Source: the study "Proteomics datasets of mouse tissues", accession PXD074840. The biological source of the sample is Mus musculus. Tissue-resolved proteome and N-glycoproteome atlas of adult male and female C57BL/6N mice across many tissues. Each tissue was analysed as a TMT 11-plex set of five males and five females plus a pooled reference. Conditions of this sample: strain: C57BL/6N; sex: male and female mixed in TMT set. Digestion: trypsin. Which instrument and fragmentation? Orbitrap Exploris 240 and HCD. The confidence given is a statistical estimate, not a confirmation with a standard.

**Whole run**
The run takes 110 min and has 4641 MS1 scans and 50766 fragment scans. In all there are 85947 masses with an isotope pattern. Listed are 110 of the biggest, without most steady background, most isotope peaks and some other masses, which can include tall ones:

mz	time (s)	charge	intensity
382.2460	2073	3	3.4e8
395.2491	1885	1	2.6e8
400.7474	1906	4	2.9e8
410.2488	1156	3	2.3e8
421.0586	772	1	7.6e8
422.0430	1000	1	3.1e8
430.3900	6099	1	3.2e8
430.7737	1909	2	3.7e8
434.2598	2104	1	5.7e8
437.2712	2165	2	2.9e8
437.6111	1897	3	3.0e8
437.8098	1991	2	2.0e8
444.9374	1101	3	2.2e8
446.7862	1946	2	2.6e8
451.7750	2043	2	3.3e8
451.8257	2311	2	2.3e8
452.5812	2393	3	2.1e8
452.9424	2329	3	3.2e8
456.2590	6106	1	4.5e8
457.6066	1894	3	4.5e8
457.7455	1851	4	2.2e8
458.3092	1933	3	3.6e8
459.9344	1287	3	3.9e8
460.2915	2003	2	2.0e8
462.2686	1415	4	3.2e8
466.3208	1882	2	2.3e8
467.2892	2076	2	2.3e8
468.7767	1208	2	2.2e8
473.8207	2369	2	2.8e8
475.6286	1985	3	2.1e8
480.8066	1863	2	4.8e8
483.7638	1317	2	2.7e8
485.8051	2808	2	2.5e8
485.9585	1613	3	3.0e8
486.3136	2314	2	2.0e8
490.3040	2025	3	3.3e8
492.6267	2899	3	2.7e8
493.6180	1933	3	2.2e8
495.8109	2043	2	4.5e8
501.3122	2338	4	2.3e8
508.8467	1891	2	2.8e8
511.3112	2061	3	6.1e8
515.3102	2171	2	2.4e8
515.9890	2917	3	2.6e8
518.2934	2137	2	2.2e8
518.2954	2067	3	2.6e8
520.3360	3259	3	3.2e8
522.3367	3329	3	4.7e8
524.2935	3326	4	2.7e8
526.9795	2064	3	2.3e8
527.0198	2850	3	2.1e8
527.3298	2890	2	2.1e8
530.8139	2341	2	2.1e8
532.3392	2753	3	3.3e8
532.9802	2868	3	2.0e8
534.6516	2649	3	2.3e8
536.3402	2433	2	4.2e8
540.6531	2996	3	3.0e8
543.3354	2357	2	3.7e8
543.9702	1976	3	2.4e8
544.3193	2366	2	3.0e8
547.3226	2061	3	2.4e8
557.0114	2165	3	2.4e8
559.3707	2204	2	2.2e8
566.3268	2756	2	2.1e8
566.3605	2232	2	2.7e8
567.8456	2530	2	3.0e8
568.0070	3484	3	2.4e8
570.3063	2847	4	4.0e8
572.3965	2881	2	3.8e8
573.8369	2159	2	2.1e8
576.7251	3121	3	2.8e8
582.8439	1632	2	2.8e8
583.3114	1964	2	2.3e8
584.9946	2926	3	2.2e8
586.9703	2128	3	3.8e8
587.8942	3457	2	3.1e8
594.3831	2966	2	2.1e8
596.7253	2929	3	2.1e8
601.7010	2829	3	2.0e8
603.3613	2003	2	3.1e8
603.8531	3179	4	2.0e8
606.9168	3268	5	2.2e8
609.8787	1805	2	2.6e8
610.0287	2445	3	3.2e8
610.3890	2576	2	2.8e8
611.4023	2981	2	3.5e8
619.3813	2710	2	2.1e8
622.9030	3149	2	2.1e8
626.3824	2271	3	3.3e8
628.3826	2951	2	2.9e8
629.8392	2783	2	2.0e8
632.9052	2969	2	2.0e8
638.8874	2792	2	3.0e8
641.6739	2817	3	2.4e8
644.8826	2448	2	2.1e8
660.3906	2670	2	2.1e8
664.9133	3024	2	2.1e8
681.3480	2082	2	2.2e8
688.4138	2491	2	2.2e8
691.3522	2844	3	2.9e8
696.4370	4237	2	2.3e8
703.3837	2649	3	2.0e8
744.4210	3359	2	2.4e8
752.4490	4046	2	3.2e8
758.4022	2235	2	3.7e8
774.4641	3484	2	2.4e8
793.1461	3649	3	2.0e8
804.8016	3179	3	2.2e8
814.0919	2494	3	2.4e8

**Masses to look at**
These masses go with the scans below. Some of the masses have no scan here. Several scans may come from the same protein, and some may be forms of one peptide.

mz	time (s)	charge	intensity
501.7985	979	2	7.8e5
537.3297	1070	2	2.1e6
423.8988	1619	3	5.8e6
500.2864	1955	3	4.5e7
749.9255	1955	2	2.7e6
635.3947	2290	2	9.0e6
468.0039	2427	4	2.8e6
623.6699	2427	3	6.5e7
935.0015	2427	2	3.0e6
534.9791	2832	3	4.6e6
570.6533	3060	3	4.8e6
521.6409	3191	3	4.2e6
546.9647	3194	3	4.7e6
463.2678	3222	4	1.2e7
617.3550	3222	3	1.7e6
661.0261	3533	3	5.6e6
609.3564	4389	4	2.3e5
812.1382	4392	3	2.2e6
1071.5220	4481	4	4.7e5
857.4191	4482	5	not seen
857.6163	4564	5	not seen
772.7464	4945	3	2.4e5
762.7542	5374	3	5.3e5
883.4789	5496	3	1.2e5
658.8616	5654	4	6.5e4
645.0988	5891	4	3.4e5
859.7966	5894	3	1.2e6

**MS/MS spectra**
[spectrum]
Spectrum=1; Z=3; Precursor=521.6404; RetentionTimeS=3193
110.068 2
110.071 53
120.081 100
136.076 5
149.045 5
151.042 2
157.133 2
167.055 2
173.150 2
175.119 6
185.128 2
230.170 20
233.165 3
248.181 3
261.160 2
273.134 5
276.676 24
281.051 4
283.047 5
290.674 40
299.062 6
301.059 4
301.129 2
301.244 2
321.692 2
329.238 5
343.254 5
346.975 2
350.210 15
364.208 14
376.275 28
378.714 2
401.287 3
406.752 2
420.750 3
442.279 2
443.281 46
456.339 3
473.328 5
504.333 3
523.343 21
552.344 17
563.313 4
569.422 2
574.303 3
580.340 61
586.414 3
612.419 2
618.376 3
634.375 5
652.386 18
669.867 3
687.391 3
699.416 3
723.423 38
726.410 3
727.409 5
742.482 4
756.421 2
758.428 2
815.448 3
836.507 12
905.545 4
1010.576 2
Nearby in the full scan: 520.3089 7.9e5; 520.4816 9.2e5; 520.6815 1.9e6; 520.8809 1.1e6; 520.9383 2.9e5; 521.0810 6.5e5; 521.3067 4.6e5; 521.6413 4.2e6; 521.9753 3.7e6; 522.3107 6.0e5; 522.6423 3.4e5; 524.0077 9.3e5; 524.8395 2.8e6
Call: (+229.16)-VNHFIAEFK(+229.16) 0.99
Identified fragments: 110.071 -> Imm-H | 120.081 -> Imm-F | 157.133 -> internal IA-CO | 185.128 -> internal IA | 230.170 -> cleaved tag | 233.165 -> internal FI-CO | 261.160 -> internal FI | 290.674 -> b3^2 | 301.244 -> a1 | 329.238 -> b1 | 364.208 -> b4^2 | 376.275 -> y1 | 420.750 -> b5^2 | 443.281 -> b2 | 523.343 -> y2 | 552.344 -> a3 | 563.313 -> b3-NH3 | 580.340 -> b3 | 634.375 -> y3-H2O | 652.386 -> y3 | 699.416 -> a4 | 723.423 -> y4 | 727.409 -> b4 | 836.507 -> y5

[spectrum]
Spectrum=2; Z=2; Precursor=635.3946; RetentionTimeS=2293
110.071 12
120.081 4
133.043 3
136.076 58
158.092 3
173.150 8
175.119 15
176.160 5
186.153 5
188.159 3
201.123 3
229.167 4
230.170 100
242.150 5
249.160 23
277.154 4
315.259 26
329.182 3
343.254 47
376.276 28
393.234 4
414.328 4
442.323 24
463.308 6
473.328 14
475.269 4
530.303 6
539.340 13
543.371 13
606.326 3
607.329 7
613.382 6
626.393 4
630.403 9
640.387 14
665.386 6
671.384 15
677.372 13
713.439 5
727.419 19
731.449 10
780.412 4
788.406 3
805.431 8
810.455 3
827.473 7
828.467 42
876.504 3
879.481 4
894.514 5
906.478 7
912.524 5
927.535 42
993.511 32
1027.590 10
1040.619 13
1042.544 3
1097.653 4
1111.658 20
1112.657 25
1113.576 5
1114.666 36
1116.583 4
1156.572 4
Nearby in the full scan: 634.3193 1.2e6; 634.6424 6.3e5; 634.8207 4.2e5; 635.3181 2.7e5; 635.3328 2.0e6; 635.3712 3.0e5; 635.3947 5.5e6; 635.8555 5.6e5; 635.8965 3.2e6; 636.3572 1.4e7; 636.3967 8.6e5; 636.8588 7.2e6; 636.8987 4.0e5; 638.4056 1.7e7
Call: (+229.16)-IVTSTYK(+229.16) 0.99
Identified fragments: 136.076 -> Imm-Y | 201.123 -> internal VT | 230.170 -> cleaved tag | 315.259 -> a1 | 343.254 -> b1 | 376.276 -> y1 | 414.328 -> a2 | 442.323 -> b2 | 539.340 -> y2 | 543.371 -> b3 | 626.393 -> prec-H2O^2 | 630.403 -> b4 | 640.387 -> y3 | 713.439 -> b5-H2O | 727.419 -> y4 | 731.449 -> b5 | 810.455 -> y5-H2O | 828.467 -> y5 | 876.504 -> b6-H2O | 894.514 -> b6 | 927.535 -> y6
Probably mixed in: (+229.16)-YVDMSAK(+229.16) (2+), giving 607.329 -> b3 | 665.386 -> y4 | 780.412 -> y5 | 879.481 -> y6

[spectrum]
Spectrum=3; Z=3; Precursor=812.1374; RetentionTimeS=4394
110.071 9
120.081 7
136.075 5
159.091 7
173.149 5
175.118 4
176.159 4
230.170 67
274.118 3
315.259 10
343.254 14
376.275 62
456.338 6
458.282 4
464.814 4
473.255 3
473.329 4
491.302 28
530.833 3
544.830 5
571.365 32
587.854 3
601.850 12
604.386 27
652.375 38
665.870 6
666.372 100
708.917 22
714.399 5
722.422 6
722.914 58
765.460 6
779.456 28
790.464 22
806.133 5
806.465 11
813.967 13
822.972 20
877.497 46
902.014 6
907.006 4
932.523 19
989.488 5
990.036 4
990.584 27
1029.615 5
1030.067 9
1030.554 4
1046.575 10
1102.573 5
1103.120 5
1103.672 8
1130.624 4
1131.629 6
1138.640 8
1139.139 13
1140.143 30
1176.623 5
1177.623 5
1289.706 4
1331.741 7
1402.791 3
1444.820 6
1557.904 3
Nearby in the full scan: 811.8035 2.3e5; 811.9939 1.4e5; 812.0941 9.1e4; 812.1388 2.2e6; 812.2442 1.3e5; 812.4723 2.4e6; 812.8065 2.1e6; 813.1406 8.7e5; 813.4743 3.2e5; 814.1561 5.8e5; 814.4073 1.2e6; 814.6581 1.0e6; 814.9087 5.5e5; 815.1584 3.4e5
Call: (+229.16)-ILDK(+229.16)C(+57.02)NEIISWLDK(+229.16) 0.99
Identified fragments: 159.091 -> Imm-W | 230.170 -> cleaved tag | 274.118 -> internal SW | 315.259 -> a1 | 343.254 -> b1 | 376.275 -> y1 | 456.338 -> b2 | 464.814 -> b4^2 | 491.302 -> y2 | 544.830 -> b5^2 | 571.365 -> b3 | 601.850 -> b6^2 | 604.386 -> y3 | 666.372 -> b7^2 | 714.399 -> b8-NH3^2 | 722.914 -> b8^2 | 779.456 -> b9^2 | 790.464 -> y4 | 806.133 -> prec-H2O^3 | 806.465 -> prec-NH3^3 | 813.967 -> b10-H2O^2 | 822.972 -> b10^2 | 877.497 -> y5 | 907.006 -> b11-H2O^2 | 932.523 -> y11^2 | 990.036 -> y12^2 | 990.584 -> y6 | 1030.067 -> b13^2 | 1046.575 -> y13^2 | 1103.672 -> y7 | 1331.741 -> b7 | 1444.820 -> b8 | 1557.904 -> b9

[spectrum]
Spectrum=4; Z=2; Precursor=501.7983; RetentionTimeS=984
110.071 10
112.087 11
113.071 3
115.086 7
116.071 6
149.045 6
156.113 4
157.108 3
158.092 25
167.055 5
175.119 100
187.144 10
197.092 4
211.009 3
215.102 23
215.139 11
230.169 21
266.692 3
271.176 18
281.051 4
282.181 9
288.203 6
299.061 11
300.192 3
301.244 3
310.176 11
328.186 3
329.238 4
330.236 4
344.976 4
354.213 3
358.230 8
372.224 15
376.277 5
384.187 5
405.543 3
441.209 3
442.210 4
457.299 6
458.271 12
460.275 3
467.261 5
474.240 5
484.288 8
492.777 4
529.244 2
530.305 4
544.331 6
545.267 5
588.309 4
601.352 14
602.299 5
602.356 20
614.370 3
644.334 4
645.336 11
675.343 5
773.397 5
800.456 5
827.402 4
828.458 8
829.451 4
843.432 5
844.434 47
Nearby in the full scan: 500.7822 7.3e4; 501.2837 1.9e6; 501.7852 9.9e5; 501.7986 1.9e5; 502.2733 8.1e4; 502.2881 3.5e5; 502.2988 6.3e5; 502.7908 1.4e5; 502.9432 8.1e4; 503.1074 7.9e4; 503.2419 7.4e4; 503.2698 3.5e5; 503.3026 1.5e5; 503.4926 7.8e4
Call: none found

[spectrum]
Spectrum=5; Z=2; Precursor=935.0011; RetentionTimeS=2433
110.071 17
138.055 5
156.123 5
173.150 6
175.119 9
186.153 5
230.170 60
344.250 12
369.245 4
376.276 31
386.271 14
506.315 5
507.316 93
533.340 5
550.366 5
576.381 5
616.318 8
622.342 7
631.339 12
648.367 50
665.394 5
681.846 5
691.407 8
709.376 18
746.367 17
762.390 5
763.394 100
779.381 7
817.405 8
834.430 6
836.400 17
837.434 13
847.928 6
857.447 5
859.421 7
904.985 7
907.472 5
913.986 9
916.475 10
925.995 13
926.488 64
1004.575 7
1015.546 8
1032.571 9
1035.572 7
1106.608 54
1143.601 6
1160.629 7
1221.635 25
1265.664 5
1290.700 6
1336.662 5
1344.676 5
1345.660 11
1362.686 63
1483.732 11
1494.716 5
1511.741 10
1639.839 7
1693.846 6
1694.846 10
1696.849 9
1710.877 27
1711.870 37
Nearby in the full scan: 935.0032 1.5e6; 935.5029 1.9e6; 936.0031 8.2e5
Call: (+229.16)-RFDDAVVQSDMK(+229.16) 0.99
Identified fragments: 230.170 -> cleaved tag | 376.276 -> y1 | 386.271 -> b1 | 507.316 -> y2 | 533.340 -> b2 | 622.342 -> y3 | 631.339 -> b3-NH3 | 648.367 -> b3 | 681.846 -> b10^2 | 709.376 -> y4 | 746.367 -> b4-NH3 | 763.394 -> b4 | 817.405 -> b5-NH3 | 834.430 -> b5 | 837.434 -> y5 | 916.475 -> b6-NH3 | 925.995 -> prec-H2O^2 | 926.488 -> prec-NH3^2 | 1004.575 -> a7 | 1015.546 -> b7-NH3 | 1032.571 -> b7 | 1035.572 -> y7 | 1106.608 -> y8 | 1143.601 -> b8-NH3 | 1160.629 -> b8 | 1221.635 -> y9 | 1336.662 -> y10 | 1344.676 -> b10-H2O | 1345.660 -> b10-NH3 | 1362.686 -> b10 | 1483.732 -> y11

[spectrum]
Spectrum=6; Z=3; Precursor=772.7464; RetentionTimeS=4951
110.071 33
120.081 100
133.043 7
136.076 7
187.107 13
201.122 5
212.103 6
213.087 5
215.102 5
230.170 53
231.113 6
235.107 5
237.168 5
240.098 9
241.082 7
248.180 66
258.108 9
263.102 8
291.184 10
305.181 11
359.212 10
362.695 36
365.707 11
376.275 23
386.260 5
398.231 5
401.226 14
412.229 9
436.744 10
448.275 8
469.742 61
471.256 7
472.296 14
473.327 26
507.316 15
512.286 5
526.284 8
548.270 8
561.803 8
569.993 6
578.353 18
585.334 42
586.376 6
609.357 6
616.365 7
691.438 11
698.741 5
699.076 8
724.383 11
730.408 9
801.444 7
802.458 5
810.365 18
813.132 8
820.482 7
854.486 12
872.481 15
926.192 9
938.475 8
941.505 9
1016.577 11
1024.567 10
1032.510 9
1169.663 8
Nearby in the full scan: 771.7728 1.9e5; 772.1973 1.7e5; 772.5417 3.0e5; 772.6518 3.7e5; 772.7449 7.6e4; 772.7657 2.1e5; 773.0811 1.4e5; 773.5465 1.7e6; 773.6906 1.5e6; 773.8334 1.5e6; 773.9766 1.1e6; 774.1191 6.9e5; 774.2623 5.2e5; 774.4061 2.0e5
Call: (+229.16)-AFPANAAC(+57.02)FLGFEIAMK(+229.16) 0.99
Identified fragments: 120.081 -> Imm-F | 133.043 -> Imm-C(cam) | 230.170 -> cleaved tag | 376.275 -> y1 | 448.275 -> b2 | 507.316 -> y2 | 578.353 -> y3 | 616.365 -> b4 | 691.438 -> y4 | 730.408 -> b5 | 801.444 -> b6 | 820.482 -> y5 | 872.481 -> b7 | 1024.567 -> y7 | 1032.510 -> b8

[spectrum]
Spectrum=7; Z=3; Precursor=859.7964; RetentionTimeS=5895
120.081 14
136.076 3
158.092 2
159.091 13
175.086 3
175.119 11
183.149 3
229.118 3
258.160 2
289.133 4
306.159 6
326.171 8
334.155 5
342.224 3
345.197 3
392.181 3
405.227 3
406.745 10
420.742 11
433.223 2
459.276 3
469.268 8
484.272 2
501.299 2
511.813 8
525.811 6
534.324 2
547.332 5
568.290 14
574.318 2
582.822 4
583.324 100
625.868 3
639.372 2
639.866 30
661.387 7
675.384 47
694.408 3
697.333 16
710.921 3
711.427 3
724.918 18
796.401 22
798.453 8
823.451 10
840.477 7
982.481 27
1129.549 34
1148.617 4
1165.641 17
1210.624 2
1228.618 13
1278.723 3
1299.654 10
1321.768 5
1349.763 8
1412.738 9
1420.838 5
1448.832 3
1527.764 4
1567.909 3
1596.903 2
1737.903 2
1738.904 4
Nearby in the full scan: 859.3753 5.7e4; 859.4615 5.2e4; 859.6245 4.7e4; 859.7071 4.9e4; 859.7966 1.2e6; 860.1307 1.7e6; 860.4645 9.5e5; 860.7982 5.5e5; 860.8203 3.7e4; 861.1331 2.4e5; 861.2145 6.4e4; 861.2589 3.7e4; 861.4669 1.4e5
Call: (+229.16)-DRPIEPLDLAVFWVEYVMR 0.99
Identified fragments: 120.081 -> Imm-F | 136.076 -> Imm-Y | 158.092 -> y1-NH3 | 159.091 -> Imm-W | 175.119 -> y1 | 229.118 -> internal LD | 289.133 -> y2-NH3 | 306.159 -> y2 | 326.171 -> internal PLD | 334.155 -> internal FW | 345.197 -> b1 | 392.181 -> internal VEY | 405.227 -> y3 | 420.742 -> b5^2 | 433.223 -> internal VFW | 469.268 -> b6^2 | 484.272 -> b2-NH3 | 501.299 -> b2 | 525.811 -> b7^2 | 568.290 -> y4 | 574.318 -> b8-H2O^2 | 583.324 -> b8^2 | 639.866 -> b9^2 | 675.384 -> b10^2 | 694.408 -> b4-NH3 | 697.333 -> y5 | 724.918 -> b11^2 | 796.401 -> y6 | 798.453 -> b12^2 | 823.451 -> b5-NH3 | 840.477 -> b5 | 982.481 -> y7 | 1129.549 -> y8 | 1148.617 -> b8-NH3 | 1165.641 -> b8 | 1228.618 -> y9 | 1278.723 -> b9 | 1299.654 -> y10 | 1321.768 -> a10 | 1349.763 -> b10 | 1412.738 -> y11 | 1420.838 -> a11 | 1448.832 -> b11 | 1527.764 -> y12 | 1737.903 -> y14 | 1738.904 -> y14 M+1

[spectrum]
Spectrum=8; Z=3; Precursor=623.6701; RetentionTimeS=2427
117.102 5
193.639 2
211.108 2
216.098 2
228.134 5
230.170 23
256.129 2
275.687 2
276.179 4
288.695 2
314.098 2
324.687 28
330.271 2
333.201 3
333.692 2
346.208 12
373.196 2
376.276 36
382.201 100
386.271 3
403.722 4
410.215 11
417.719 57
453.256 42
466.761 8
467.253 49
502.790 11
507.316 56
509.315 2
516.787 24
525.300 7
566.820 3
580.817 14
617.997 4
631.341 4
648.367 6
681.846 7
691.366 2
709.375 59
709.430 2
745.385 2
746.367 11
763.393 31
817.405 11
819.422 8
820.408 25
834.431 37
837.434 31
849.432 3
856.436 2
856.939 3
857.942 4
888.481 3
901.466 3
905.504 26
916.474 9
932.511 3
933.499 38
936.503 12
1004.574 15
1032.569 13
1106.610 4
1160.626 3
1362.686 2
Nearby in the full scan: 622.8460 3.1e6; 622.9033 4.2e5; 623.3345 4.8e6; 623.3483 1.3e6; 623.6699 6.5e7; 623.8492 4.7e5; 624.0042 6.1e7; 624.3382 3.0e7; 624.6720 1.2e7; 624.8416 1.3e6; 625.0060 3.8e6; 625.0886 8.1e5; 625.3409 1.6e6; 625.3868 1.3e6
Same neutral mass as scan 5, at another charge and at about the same time. Shared peaks include scan 5's b8, b10, b10^2, y1, y2, y4, y5 and y8.
Call: (+229.16)-RFDDAVVQSDMK(+229.16) 0.99
Identified fragments: 193.639 -> b1^2 | 216.098 -> internal QS | 228.134 -> internal VQ | 230.170 -> cleaved tag | 324.687 -> b3^2 | 373.196 -> b4-H2O^2 | 376.276 -> y1 | 382.201 -> b4^2 | 386.271 -> b1 | 410.215 -> y5-H2O^2 | 417.719 -> b5^2 | 467.253 -> b6^2 | 507.316 -> y2 | 516.787 -> b7^2 | 580.817 -> b8^2 | 617.997 -> prec-NH3^3 | 631.341 -> b3-NH3 | 648.367 -> b3 | 681.846 -> b10^2 | 691.366 -> y4-H2O | 709.375 -> y4 | 745.385 -> b4-H2O | 746.367 -> b4-NH3 | 763.393 -> b4 | 817.405 -> b5-NH3 | 819.422 -> y5-H2O | 820.408 -> y5-NH3 | 834.431 -> b5 | 837.434 -> y5 | 905.504 -> a6 | 916.474 -> b6-NH3 | 933.499 -> b6 | 936.503 -> y6 | 1004.574 -> a7 | 1032.569 -> b7 | 1106.610 -> y8 | 1160.626 -> b8 | 1362.686 -> b10

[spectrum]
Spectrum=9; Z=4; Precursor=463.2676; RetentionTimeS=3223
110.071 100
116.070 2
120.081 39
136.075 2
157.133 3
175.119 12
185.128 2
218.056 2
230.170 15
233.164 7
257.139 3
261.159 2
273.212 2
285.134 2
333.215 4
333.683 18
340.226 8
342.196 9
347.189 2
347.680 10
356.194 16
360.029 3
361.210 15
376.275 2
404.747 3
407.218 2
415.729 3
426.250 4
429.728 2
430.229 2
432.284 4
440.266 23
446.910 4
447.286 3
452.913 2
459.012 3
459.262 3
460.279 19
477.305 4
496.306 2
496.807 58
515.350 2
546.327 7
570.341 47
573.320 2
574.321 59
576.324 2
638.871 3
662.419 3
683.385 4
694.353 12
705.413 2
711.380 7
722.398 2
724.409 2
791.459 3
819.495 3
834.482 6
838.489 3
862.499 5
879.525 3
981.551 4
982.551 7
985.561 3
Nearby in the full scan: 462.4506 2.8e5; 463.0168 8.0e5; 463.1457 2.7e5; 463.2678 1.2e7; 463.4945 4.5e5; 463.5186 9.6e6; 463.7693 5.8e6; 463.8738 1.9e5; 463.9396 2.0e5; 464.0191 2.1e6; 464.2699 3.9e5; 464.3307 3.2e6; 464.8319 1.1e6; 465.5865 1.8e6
Call: (+229.16)-MVNHFIAEFK(+229.16)R 0.99
Identified fragments: 110.071 -> Imm-H | 120.081 -> Imm-F | 157.133 -> internal IA-CO | 175.119 -> y1 | 185.128 -> internal IA | 230.170 -> cleaved tag | 233.164 -> internal FI-CO | 257.139 -> internal HF-CO | 261.159 -> internal FI | 285.134 -> internal HF | 333.215 -> a1 | 340.226 -> y3^2 | 347.189 -> b4-H2O^2 | 347.680 -> b4-NH3^2 | 356.194 -> b4^2 | 361.210 -> b1 | 404.747 -> y4^2 | 426.250 -> y8^3 | 429.728 -> b5^2 | 432.284 -> a2 | 440.266 -> y5^2 | 459.012 -> prec-NH3^4 | 459.262 -> prec-NH3^4 M+1 | 460.279 -> b2 | 496.807 -> y6^2 | 515.350 -> y2-NH3 | 546.327 -> a3 | 570.341 -> y7^2 | 574.321 -> b3 | 638.871 -> y8^2 | 662.419 -> y3-NH3 | 683.385 -> a4 | 694.353 -> b4-NH3 | 705.413 -> internal AEFK(+229.16) | 711.380 -> b4 | 791.459 -> y4-NH3 | 862.499 -> y5-NH3 | 879.525 -> y5

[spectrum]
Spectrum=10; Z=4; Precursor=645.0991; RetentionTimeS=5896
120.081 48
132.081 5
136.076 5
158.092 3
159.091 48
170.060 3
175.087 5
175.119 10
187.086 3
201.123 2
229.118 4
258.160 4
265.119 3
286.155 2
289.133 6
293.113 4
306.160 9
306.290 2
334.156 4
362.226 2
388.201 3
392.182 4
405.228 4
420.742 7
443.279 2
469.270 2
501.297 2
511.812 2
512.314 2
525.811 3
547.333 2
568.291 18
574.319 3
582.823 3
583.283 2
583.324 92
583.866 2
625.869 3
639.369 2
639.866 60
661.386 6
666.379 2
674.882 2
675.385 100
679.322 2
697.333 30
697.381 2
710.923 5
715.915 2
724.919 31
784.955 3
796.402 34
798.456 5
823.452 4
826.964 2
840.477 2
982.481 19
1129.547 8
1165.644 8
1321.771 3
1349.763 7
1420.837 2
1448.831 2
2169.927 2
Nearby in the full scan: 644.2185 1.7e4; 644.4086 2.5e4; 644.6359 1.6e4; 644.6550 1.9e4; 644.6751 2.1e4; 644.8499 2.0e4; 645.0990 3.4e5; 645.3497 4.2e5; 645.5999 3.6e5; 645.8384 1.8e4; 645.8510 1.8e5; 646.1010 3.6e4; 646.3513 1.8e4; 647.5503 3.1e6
The same neutral mass as scan 7, at another charge and at about the same time. Recurring here: that scan's y1, y2, y3, y4, y5, y6, y7 and y8.
Call: (+229.16)-DRPIEPLDLAVFWVEYVMR 0.99
Identified fragments: 120.081 -> Imm-F | 136.076 -> Imm-Y | 158.092 -> y1-NH3 | 159.091 -> Imm-W | 175.119 -> y1 | 201.123 -> internal LD-CO | 229.118 -> internal LD | 258.160 -> internal WV-CO | 265.119 -> internal EY-CO | 286.155 -> internal WV | 289.133 -> y2-NH3 | 293.113 -> internal EY | 306.160 -> y2 | 334.156 -> internal FW | 388.201 -> y3-NH3 | 392.182 -> internal VEY | 405.228 -> y3 | 420.742 -> b5^2 | 469.270 -> b6^2 | 501.297 -> b2 | 525.811 -> b7^2 | 568.291 -> y4 | 574.319 -> b8-H2O^2 | 583.324 -> b8^2 | 639.866 -> b9^2 | 666.379 -> b10-H2O^2 | 675.385 -> b10^2 | 679.322 -> y5-H2O | 697.333 -> y5 | 715.915 -> b11-H2O^2 | 724.919 -> b11^2 | 796.402 -> y6 | 798.456 -> b12^2 | 823.452 -> b5-NH3 | 840.477 -> b5 | 982.481 -> y7 | 1129.547 -> y8 | 1165.644 -> b8 | 1321.771 -> a10 | 1349.763 -> b10 | 1420.837 -> a11 | 1448.831 -> b11

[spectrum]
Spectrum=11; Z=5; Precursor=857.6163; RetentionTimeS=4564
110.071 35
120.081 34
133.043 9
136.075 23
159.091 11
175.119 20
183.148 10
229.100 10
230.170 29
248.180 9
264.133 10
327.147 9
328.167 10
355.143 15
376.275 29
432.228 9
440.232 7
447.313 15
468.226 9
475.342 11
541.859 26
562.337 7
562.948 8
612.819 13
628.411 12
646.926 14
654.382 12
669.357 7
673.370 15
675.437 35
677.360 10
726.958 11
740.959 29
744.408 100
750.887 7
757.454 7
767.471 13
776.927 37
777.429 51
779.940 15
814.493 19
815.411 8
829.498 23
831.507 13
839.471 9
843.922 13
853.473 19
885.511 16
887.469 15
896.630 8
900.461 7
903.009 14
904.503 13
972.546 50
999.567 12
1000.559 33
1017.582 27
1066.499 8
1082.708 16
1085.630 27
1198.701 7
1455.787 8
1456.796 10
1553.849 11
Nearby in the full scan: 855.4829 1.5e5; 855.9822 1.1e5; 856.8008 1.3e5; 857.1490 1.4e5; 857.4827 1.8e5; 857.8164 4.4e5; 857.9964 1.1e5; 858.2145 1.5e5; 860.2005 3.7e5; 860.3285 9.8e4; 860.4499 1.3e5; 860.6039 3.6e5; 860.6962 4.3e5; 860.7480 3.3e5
Call: (+229.16)-AFITHSGSHGIYEGIC(+57.02)NGVPMVMMPLFGDQMDN(+0.98)AK(+229.16) 0.85
Identified fragments: 110.071 -> Imm-H | 120.081 -> Imm-F | 133.043 -> Imm-C(cam) | 136.075 -> Imm-Y | 230.170 -> cleaved tag | 376.275 -> y1 | 447.313 -> y2 | 562.337 -> y3 | 562.948 -> b14^3 | 612.819 -> b10^2 | 669.357 -> b11^2 | 677.360 -> y4 | 750.887 -> b12^2 | 815.411 -> b13^2 | 843.922 -> b14^2 | 900.461 -> b15^2

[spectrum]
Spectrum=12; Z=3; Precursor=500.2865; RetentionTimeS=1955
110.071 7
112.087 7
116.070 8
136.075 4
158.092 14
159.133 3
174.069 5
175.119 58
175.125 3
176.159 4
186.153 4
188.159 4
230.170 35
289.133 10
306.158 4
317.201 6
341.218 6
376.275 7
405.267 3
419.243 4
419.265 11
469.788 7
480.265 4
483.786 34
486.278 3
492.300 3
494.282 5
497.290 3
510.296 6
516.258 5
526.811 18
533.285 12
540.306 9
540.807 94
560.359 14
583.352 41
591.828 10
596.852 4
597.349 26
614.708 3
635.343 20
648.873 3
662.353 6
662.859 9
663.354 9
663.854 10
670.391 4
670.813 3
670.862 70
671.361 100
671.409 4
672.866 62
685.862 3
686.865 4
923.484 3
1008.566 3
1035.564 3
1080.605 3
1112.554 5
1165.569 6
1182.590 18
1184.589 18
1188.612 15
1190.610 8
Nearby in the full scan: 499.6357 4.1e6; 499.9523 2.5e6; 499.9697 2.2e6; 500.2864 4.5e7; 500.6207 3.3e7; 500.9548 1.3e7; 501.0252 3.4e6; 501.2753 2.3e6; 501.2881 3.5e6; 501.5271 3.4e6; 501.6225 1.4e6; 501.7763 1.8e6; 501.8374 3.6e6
Call: (+229.16)-SYK(+229.16)ENIMR 0.99
Identified fragments: 112.087 -> Imm-R-NH3 | 136.075 -> Imm-Y | 158.092 -> y1-NH3 | 175.119 -> y1 | 230.170 -> cleaved tag | 289.133 -> y2-NH3 | 306.158 -> y2 | 317.201 -> b1 | 419.243 -> y3 | 419.265 -> b3^2 | 480.265 -> b2 | 483.786 -> b4^2 | 494.282 -> prec-H2O^3 | 510.296 -> y6^2 | 516.258 -> y4-NH3 | 533.285 -> y4 | 540.807 -> b5^2 | 591.828 -> y7^2 | 597.349 -> b6^2 | 1080.605 -> b5

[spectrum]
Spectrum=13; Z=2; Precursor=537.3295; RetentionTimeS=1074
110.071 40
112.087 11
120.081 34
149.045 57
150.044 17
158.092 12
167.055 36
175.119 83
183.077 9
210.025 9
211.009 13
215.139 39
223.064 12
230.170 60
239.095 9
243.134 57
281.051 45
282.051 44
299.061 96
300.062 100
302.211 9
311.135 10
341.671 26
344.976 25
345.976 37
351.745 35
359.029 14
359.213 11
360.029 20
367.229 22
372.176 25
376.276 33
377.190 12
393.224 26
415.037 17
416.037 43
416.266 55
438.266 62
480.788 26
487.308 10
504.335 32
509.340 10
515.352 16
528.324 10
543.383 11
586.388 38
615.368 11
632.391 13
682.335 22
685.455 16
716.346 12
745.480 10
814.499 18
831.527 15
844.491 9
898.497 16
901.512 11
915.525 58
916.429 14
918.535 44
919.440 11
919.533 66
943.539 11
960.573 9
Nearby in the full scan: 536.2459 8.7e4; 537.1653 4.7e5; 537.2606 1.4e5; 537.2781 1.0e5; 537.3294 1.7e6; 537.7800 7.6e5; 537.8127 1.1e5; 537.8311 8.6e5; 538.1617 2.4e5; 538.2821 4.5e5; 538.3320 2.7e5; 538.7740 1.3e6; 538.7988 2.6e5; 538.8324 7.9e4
Call: LEEVAK(+229.16)R 0.85
Identified fragments: 112.087 -> Imm-R-NH3 | 158.092 -> y1-NH3 | 175.119 -> y1 | 215.139 -> a2 | 230.170 -> cleaved tag | 243.134 -> b2 | 351.745 -> y4^2 | 372.176 -> b3 | 416.266 -> y5^2 | 480.788 -> y6^2 | 515.352 -> y2-NH3 | 528.324 -> prec-H2O^2 | 586.388 -> y3-NH3 | 685.455 -> y4-NH3 | 814.499 -> y5-NH3 | 831.527 -> y5 | 943.539 -> y6-NH3 | 960.573 -> y6

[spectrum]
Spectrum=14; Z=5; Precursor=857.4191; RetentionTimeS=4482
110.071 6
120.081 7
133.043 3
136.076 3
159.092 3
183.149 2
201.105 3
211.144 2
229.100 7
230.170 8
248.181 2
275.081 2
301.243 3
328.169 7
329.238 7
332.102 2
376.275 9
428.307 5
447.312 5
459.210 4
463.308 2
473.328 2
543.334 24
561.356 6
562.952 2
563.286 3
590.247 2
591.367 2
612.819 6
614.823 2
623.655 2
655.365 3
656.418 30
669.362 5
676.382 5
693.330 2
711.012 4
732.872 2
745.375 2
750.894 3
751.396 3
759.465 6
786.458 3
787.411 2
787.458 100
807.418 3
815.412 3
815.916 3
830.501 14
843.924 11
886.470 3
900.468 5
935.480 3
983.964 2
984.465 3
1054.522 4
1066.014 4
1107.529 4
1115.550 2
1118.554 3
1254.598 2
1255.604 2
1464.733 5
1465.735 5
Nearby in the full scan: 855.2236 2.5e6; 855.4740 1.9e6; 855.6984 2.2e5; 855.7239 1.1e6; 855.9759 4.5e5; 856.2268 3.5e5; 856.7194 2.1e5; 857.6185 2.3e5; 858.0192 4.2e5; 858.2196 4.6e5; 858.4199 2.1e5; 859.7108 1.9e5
Relative to scan 11, the neutral mass is about 0.99 Da lighter. The peaks in common include that scan's b11^2, b12^2, b13^2, b14^2, b14^3, b15^2, y1 and y2. Shifted by that mass: scan 11's y4 to 676.382.
Call: (+229.16)-AFITHSGSHGIYEGIC(+57.02)NGVPMVMMPLFGDQMDNAK(+229.16) 0.99
Identified fragments: 110.071 -> Imm-H | 120.081 -> Imm-F | 133.043 -> Imm-C(cam) | 136.076 -> Imm-Y | 230.170 -> cleaved tag | 328.169 -> internal VPM | 332.102 -> internal C(+57.02)NG | 376.275 -> y1 | 447.312 -> y2 | 459.210 -> internal PMVM | 561.356 -> b3 | 562.952 -> b14^3 | 563.286 -> b14^3 M+1 | 590.247 -> internal PMVMM | 612.819 -> b10^2 | 669.362 -> b11^2 | 676.382 -> y4 | 711.012 -> b18^3 | 732.872 -> y11^2 | 750.894 -> b12^2 | 751.396 -> b12^2 M+1 | 807.418 -> y5 | 815.412 -> b13^2 | 815.916 -> b13^2 M+1 | 843.924 -> b14^2 | 900.468 -> b15^2 | 935.480 -> y6 | 1066.014 -> b18^2 | 1107.529 -> y8 | 1115.550 -> b19^2 | 1254.598 -> y9 | 1255.604 -> y9 M+1 | 1464.733 -> y11 | 1465.735 -> y11 M+1

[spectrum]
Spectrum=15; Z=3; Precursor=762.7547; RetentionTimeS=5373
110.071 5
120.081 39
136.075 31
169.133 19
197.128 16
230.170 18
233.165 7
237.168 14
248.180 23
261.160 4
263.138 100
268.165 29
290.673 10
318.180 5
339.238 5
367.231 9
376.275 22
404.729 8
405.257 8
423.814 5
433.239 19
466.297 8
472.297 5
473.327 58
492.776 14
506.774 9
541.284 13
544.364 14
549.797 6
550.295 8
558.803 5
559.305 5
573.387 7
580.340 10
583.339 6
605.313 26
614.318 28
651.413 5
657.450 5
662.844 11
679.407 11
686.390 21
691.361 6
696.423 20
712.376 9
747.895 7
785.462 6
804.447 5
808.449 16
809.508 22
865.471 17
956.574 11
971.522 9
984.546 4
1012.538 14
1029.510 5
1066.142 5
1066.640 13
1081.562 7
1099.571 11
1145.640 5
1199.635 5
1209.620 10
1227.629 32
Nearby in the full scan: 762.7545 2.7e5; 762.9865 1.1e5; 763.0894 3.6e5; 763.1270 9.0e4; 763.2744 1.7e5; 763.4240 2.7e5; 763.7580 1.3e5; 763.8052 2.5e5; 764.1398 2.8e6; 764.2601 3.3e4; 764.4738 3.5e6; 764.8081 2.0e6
Call: unknown

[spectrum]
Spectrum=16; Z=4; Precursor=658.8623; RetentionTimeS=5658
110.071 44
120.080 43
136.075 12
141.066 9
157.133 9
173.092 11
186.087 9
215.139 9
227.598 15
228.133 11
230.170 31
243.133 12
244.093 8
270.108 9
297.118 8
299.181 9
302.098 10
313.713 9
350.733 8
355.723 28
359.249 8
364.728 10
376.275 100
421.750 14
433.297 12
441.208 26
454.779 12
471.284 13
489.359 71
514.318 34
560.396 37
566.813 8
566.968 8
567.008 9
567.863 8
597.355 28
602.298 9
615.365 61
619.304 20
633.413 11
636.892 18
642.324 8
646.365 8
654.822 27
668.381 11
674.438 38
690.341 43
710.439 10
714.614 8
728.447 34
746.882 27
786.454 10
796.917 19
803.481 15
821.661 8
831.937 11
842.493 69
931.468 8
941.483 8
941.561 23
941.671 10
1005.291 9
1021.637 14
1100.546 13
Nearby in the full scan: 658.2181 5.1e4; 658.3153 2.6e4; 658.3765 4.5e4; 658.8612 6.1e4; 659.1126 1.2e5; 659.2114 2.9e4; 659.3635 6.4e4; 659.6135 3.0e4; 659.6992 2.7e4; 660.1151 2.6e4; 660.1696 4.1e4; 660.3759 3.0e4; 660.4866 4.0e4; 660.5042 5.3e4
Call: (+229.16)-GAGVTLNVLEMTADDLENALK(+229.16) 0.99
Identified fragments: 173.092 -> internal TA | 186.087 -> internal NA | 215.139 -> internal TL | 228.133 -> internal LN | 230.170 -> cleaved tag | 243.133 -> internal LE | 244.093 -> internal EN | 302.098 -> internal ADD | 359.249 -> y1-NH3 | 376.275 -> y1 | 489.359 -> y2 | 514.318 -> b4 | 560.396 -> y3 | 597.355 -> b5-H2O | 615.365 -> b5 | 674.438 -> y4 | 710.439 -> b6-H2O | 728.447 -> b6 | 786.454 -> y5-NH3 | 803.481 -> y5 | 842.493 -> b7 | 941.561 -> b8

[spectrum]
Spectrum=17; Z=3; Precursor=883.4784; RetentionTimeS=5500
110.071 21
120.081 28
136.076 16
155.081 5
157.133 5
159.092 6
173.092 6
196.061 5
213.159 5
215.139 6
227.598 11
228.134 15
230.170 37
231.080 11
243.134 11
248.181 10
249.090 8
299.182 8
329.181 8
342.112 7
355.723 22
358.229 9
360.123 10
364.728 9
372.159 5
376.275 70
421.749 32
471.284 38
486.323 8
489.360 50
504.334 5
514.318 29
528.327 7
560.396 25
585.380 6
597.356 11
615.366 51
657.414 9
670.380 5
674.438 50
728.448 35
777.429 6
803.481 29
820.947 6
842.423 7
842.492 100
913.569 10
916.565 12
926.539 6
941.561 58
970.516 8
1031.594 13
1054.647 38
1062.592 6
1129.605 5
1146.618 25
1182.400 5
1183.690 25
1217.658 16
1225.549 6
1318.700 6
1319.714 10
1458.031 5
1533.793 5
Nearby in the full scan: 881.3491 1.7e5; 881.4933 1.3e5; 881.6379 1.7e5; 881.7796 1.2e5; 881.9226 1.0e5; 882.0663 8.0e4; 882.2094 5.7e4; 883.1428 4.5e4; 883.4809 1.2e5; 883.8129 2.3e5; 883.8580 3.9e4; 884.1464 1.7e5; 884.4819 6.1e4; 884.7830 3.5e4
Compared with scan 16, this peptide measures about 15.99 Da heavier. The peaks in common include that scan's b6, b7, b8, y1, y2, y3, y4 and y5.
Call: (+229.16)-GAGVTLNVLEM(+15.99)TADDLENALK(+229.16) 0.99
Identified fragments: 155.081 -> internal TA-H2O | 173.092 -> internal TA | 213.159 -> internal VL | 215.139 -> internal TL | 228.134 -> internal LN | 230.170 -> cleaved tag | 231.080 -> internal M(+15.99)T-H2O | 243.134 -> internal LE | 249.090 -> internal M(+15.99)T | 329.181 -> internal TLN | 358.229 -> b2 | 376.275 -> y1 | 486.323 -> a4 | 489.360 -> y2 | 514.318 -> b4 | 560.396 -> y3 | 597.356 -> b5-H2O | 615.366 -> b5 | 657.414 -> y4-NH3 | 674.438 -> y4 | 728.448 -> b6 | 803.481 -> y5 | 842.492 -> b7 | 913.569 -> a8 | 916.565 -> y6 | 941.561 -> b8 | 1031.594 -> y7 | 1054.647 -> b9 | 1146.618 -> y8 | 1183.690 -> b10 | 1217.658 -> y9 | 1318.700 -> y10

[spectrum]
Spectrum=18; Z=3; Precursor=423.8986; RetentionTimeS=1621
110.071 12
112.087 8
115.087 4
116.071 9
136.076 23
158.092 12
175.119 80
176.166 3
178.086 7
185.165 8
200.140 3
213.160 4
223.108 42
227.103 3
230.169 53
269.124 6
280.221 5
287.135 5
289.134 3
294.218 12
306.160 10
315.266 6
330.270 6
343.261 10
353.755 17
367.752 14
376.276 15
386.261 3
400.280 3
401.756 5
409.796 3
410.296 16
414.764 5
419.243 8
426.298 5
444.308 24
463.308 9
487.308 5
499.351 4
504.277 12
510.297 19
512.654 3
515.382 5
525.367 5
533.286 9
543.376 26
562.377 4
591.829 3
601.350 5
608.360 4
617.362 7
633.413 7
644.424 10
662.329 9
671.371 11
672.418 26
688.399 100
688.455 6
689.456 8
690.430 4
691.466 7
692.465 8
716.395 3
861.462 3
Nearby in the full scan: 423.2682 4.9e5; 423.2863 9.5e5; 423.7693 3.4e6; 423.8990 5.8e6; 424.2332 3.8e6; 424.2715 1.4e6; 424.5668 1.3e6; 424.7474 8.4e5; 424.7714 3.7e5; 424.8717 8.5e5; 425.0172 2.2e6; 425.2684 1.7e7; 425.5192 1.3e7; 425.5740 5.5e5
Compared with scan 12, the neutral mass is about 229.16 Da lighter. The peaks in common include that scan's y1, y2, y3, y4, y6^2 and y7^2.
Call: SYK(+229.16)ENIMR 0.99
Identified fragments: 112.087 -> Imm-R-NH3 | 136.076 -> Imm-Y | 158.092 -> y1-NH3 | 175.119 -> y1 | 223.108 -> a2 | 230.169 -> cleaved tag | 289.134 -> y2-NH3 | 306.160 -> y2 | 419.243 -> y3 | 510.297 -> y6^2 | 533.286 -> y4 | 591.829 -> y7^2 | 601.350 -> internal K(+229.16)EN | 608.360 -> b3 | 662.329 -> y5

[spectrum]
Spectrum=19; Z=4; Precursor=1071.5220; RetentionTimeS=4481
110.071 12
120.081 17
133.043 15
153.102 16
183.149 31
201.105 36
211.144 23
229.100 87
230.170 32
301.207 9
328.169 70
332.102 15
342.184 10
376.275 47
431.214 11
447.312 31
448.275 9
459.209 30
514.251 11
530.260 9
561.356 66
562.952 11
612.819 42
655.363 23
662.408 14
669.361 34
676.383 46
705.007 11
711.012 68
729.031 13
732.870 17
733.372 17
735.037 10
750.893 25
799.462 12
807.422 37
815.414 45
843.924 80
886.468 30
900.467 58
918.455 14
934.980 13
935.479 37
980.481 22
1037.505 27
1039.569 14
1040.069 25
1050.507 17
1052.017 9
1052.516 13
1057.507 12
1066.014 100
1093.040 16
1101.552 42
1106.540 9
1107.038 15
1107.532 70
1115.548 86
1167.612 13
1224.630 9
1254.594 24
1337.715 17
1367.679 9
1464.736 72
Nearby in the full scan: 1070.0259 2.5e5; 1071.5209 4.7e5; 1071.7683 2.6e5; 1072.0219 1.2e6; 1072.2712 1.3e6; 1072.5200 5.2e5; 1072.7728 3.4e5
The same neutral mass as scan 14, in a different charge state and at about the same time. The peaks in common include that scan's y2, y4, y5, y6, y8, y9, y11 and y11^2.
Call: (+229.16)-AFITHSGSHGIYEGIC(+57.02)NGVPMVMMPLFGDQMDNAK(+229.16) 0.99
Identified fragments: 110.071 -> Imm-H | 120.081 -> Imm-F | 133.043 -> Imm-C(cam) | 183.149 -> internal PL-CO | 201.105 -> internal PM-CO | 211.144 -> internal PL | 229.100 -> internal PM | 230.170 -> cleaved tag | 301.207 -> b1 | 328.169 -> internal VPM | 332.102 -> internal C(+57.02)NG | 342.184 -> internal MPL | 376.275 -> y1 | 447.312 -> y2 | 448.275 -> b2 | 459.209 -> internal PMVM | 530.260 -> internal PLFGD | 561.356 -> b3 | 562.952 -> b14^3 | 612.819 -> b10^2 | 662.408 -> b4 | 669.361 -> b11^2 | 676.383 -> y4 | 711.012 -> b18^3 | 732.870 -> y11^2 | 733.372 -> y11^2 M+1 | 750.893 -> b12^2 | 799.462 -> b5 | 807.422 -> y5 | 815.414 -> b13^2 | 843.924 -> b14^2 | 900.467 -> b15^2 | 918.455 -> y6-NH3 | 935.479 -> y6 | 980.481 -> b16^2 | 1037.505 -> b17^2 | 1050.507 -> y7 | 1057.507 -> b18-NH3^2 | 1066.014 -> b18^2 | 1106.540 -> b19-H2O^2 | 1107.038 -> b19-NH3^2 | 1107.532 -> y8 | 1115.548 -> b19^2 | 1167.612 -> b9 | 1224.630 -> b10 | 1254.594 -> y9 | 1337.715 -> b11 | 1367.679 -> y10 | 1464.736 -> y11

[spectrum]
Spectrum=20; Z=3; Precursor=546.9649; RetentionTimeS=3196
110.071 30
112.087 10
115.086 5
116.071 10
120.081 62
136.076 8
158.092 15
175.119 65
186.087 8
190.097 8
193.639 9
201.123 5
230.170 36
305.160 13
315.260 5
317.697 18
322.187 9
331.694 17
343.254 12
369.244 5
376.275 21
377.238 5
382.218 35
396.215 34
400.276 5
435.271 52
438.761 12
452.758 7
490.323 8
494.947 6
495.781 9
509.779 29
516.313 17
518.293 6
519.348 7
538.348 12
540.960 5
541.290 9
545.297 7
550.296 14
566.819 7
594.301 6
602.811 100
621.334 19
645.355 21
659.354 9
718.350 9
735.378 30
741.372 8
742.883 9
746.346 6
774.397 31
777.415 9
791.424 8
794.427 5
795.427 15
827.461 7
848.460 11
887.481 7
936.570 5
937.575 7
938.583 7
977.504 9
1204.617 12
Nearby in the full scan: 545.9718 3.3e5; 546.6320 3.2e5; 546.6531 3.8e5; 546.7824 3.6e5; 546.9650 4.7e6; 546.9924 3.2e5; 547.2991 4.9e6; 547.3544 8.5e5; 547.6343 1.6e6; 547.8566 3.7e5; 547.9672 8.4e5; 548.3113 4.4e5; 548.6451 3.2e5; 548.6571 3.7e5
Call: (+229.16)-RFEELNADLFR 0.99
Identified fragments: 112.087 -> Imm-R-NH3 | 120.081 -> Imm-F | 158.092 -> y1-NH3 | 175.119 -> y1 | 186.087 -> internal NA | 193.639 -> b1^2 | 230.170 -> cleaved tag | 305.160 -> y2-NH3 | 322.187 -> y2 | 331.694 -> b3^2 | 396.215 -> b4^2 | 435.271 -> y3 | 452.758 -> b5^2 | 509.779 -> b6^2 | 516.313 -> b2-NH3 | 540.960 -> prec-H2O^3 | 541.290 -> prec-NH3^3 | 545.297 -> b7^2 | 550.296 -> y4 | 594.301 -> b8-NH3^2 | 602.811 -> b8^2 | 621.334 -> y5 | 645.355 -> b3-NH3 | 659.354 -> b9^2 | 718.350 -> y6-NH3 | 735.378 -> y6 | 774.397 -> b4-NH3 | 791.424 -> b4 | 848.460 -> y7 | 887.481 -> b5-NH3 | 977.504 -> y8 | 1204.617 -> b8

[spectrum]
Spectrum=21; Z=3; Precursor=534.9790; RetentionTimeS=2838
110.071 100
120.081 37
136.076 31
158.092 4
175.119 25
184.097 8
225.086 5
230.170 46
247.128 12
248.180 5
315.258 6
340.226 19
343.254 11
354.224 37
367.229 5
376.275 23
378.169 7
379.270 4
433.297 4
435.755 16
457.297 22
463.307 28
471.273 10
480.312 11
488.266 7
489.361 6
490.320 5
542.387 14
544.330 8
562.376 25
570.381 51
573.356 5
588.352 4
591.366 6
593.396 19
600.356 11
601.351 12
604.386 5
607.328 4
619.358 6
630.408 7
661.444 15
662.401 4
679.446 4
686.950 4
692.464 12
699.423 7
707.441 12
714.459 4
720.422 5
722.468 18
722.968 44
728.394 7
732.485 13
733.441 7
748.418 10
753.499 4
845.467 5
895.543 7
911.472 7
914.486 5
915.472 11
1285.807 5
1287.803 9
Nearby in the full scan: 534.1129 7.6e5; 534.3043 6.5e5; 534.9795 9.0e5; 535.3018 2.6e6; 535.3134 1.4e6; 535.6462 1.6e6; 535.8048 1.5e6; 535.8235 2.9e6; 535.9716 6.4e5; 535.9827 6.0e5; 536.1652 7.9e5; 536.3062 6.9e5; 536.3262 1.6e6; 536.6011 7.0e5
Call: (+229.16)-NILYHLDEK(+229.16) 0.55
Identified fragments: 110.071 -> Imm-H | 136.076 -> Imm-Y | 230.170 -> cleaved tag | 376.275 -> y1 | 435.755 -> b5^2 | 457.297 -> b2 | 542.387 -> a3 | 570.381 -> b3 | 733.441 -> b4

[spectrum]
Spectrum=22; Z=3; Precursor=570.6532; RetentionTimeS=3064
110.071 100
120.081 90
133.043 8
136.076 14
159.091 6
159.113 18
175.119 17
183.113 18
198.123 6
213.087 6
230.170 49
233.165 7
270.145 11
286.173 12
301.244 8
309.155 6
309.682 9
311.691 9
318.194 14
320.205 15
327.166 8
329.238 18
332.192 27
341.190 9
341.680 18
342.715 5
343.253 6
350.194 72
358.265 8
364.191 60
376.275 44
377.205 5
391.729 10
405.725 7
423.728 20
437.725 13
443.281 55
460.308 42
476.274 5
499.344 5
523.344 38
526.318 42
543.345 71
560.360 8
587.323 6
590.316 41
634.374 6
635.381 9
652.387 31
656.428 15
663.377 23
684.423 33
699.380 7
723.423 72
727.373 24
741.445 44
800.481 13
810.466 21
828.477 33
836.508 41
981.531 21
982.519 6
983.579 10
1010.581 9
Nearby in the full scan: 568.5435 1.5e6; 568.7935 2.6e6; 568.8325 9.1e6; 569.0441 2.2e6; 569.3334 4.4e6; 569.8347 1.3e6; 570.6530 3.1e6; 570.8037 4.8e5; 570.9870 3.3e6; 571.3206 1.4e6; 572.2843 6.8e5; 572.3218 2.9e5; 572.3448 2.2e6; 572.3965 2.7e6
Compared with scan 1, this peptide measures about 147.04 Da heavier. Shared peaks include that scan's y1, y2, y3, y4 and y5. Moved by the same mass, divided by the ion's charge: scan 1's b1 to 476.274 (b2 here), b2 to 590.316 (b3 here), b3 to 727.373 (b4 here), b3^2 to 364.191 (b4^2 here), b4^2 to 437.725 (b5^2 here).
Call: (+229.16)-M(+15.99)VNHFIAEFK(+229.16) 0.99
Identified fragments: 110.071 -> Imm-H | 120.081 -> Imm-F | 230.170 -> cleaved tag | 358.265 -> y1-H2O | 364.191 -> b4^2 | 376.275 -> y1 | 377.205 -> b1 | 437.725 -> b5^2 | 476.274 -> b2 | 523.344 -> y2 | 526.318 -> b3-CH4SO | 590.316 -> b3 | 634.374 -> y3-H2O | 652.387 -> y3 | 663.377 -> b4-CH4SO | 699.380 -> a4 | 723.423 -> y4 | 727.373 -> b4 | 836.508 -> y5 | 983.579 -> y6

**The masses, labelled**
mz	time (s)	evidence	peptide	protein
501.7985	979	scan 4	not assigned	-
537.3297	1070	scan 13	LEEVAK(+229.16)R	Cyb5b
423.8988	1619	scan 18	SYK(+229.16)ENIMR	Ugt1a7 (or a close relative)
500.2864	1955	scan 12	(+229.16)-SYK(+229.16)ENIMR	Ugt1a7 (or a close relative)
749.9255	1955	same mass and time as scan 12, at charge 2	(+229.16)-SYK(+229.16)ENIMR	Ugt1a7 (or a close relative)
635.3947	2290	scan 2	(+229.16)-IVTSTYK(+229.16)	Ctsz
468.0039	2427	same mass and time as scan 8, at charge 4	(+229.16)-RFDDAVVQSDMK(+229.16)	Hspa8
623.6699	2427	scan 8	(+229.16)-RFDDAVVQSDMK(+229.16)	Hspa8
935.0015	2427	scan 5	(+229.16)-RFDDAVVQSDMK(+229.16)	Hspa8
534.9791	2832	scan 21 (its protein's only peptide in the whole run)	(+229.16)-NILYHLDEK(+229.16) (uncertain)	Naaladl2, if the peptide is right (rests on one peptide)
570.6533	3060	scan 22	(+229.16)-M(+15.99)VNHFIAEFK(+229.16)	Hspa8
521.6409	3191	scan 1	(+229.16)-VNHFIAEFK(+229.16)	Hspa8
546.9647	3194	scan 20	(+229.16)-RFEELNADLFR	Hspa8 (or a close relative)
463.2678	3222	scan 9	(+229.16)-MVNHFIAEFK(+229.16)R	Hspa8
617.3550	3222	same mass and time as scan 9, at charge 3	(+229.16)-MVNHFIAEFK(+229.16)R	Hspa8
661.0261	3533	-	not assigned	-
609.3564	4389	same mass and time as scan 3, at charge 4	(+229.16)-ILDK(+229.16)C(+57.02)NEIISWLDK(+229.16)	Hspa8
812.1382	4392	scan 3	(+229.16)-ILDK(+229.16)C(+57.02)NEIISWLDK(+229.16)	Hspa8
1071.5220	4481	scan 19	(+229.16)-AFITHSGSHGIYEGIC(+57.02)NGVPMVMMPLFGDQMDNAK(+229.16)	Ugt1a7 (or a close relative)
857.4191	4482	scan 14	(+229.16)-AFITHSGSHGIYEGIC(+57.02)NGVPMVMMPLFGDQMDNAK(+229.16)	Ugt1a7 (or a close relative)
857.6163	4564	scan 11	(+229.16)-AFITHSGSHGIYEGIC(+57.02)NGVPMVMMPLFGDQMDN(+0.98)AK(+229.16)	Ugt1a7 (or a close relative)
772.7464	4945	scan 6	(+229.16)-AFPANAAC(+57.02)FLGFEIAMK(+229.16)	Slc25a20
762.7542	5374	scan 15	not assigned	-
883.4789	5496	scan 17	(+229.16)-GAGVTLNVLEM(+15.99)TADDLENALK(+229.16)	Ugt1a7 (or a close relative)
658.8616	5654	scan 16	(+229.16)-GAGVTLNVLEMTADDLENALK(+229.16)	Ugt1a7 (or a close relative)
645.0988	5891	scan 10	(+229.16)-DRPIEPLDLAVFWVEYVMR	Ugt1a7 (or a close relative)
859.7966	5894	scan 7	(+229.16)-DRPIEPLDLAVFWVEYVMR	Ugt1a7 (or a close relative)

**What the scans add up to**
- Scans 1, 3, 5, 8, 9, 20 and 22: 6 peptides of Heat shock cognate 71 kDa protein (Hspa8, P63017). These scans cover residues 77-88, 237-247, 301-311 and 570-583 of its 646 residues. 1 of the peptides could also come from a close relative.
- Scans 7, 10, 11, 12, 14, 16, 17, 18 and 19: 4 peptides of UDP-glucuronosyltransferase 1A7 (Ugt1a7, Q6ZQM8). These scans cover residues 366-400, 406-426, 433-440 and 447-465 of its 531 residues. Each could also come from a close relative.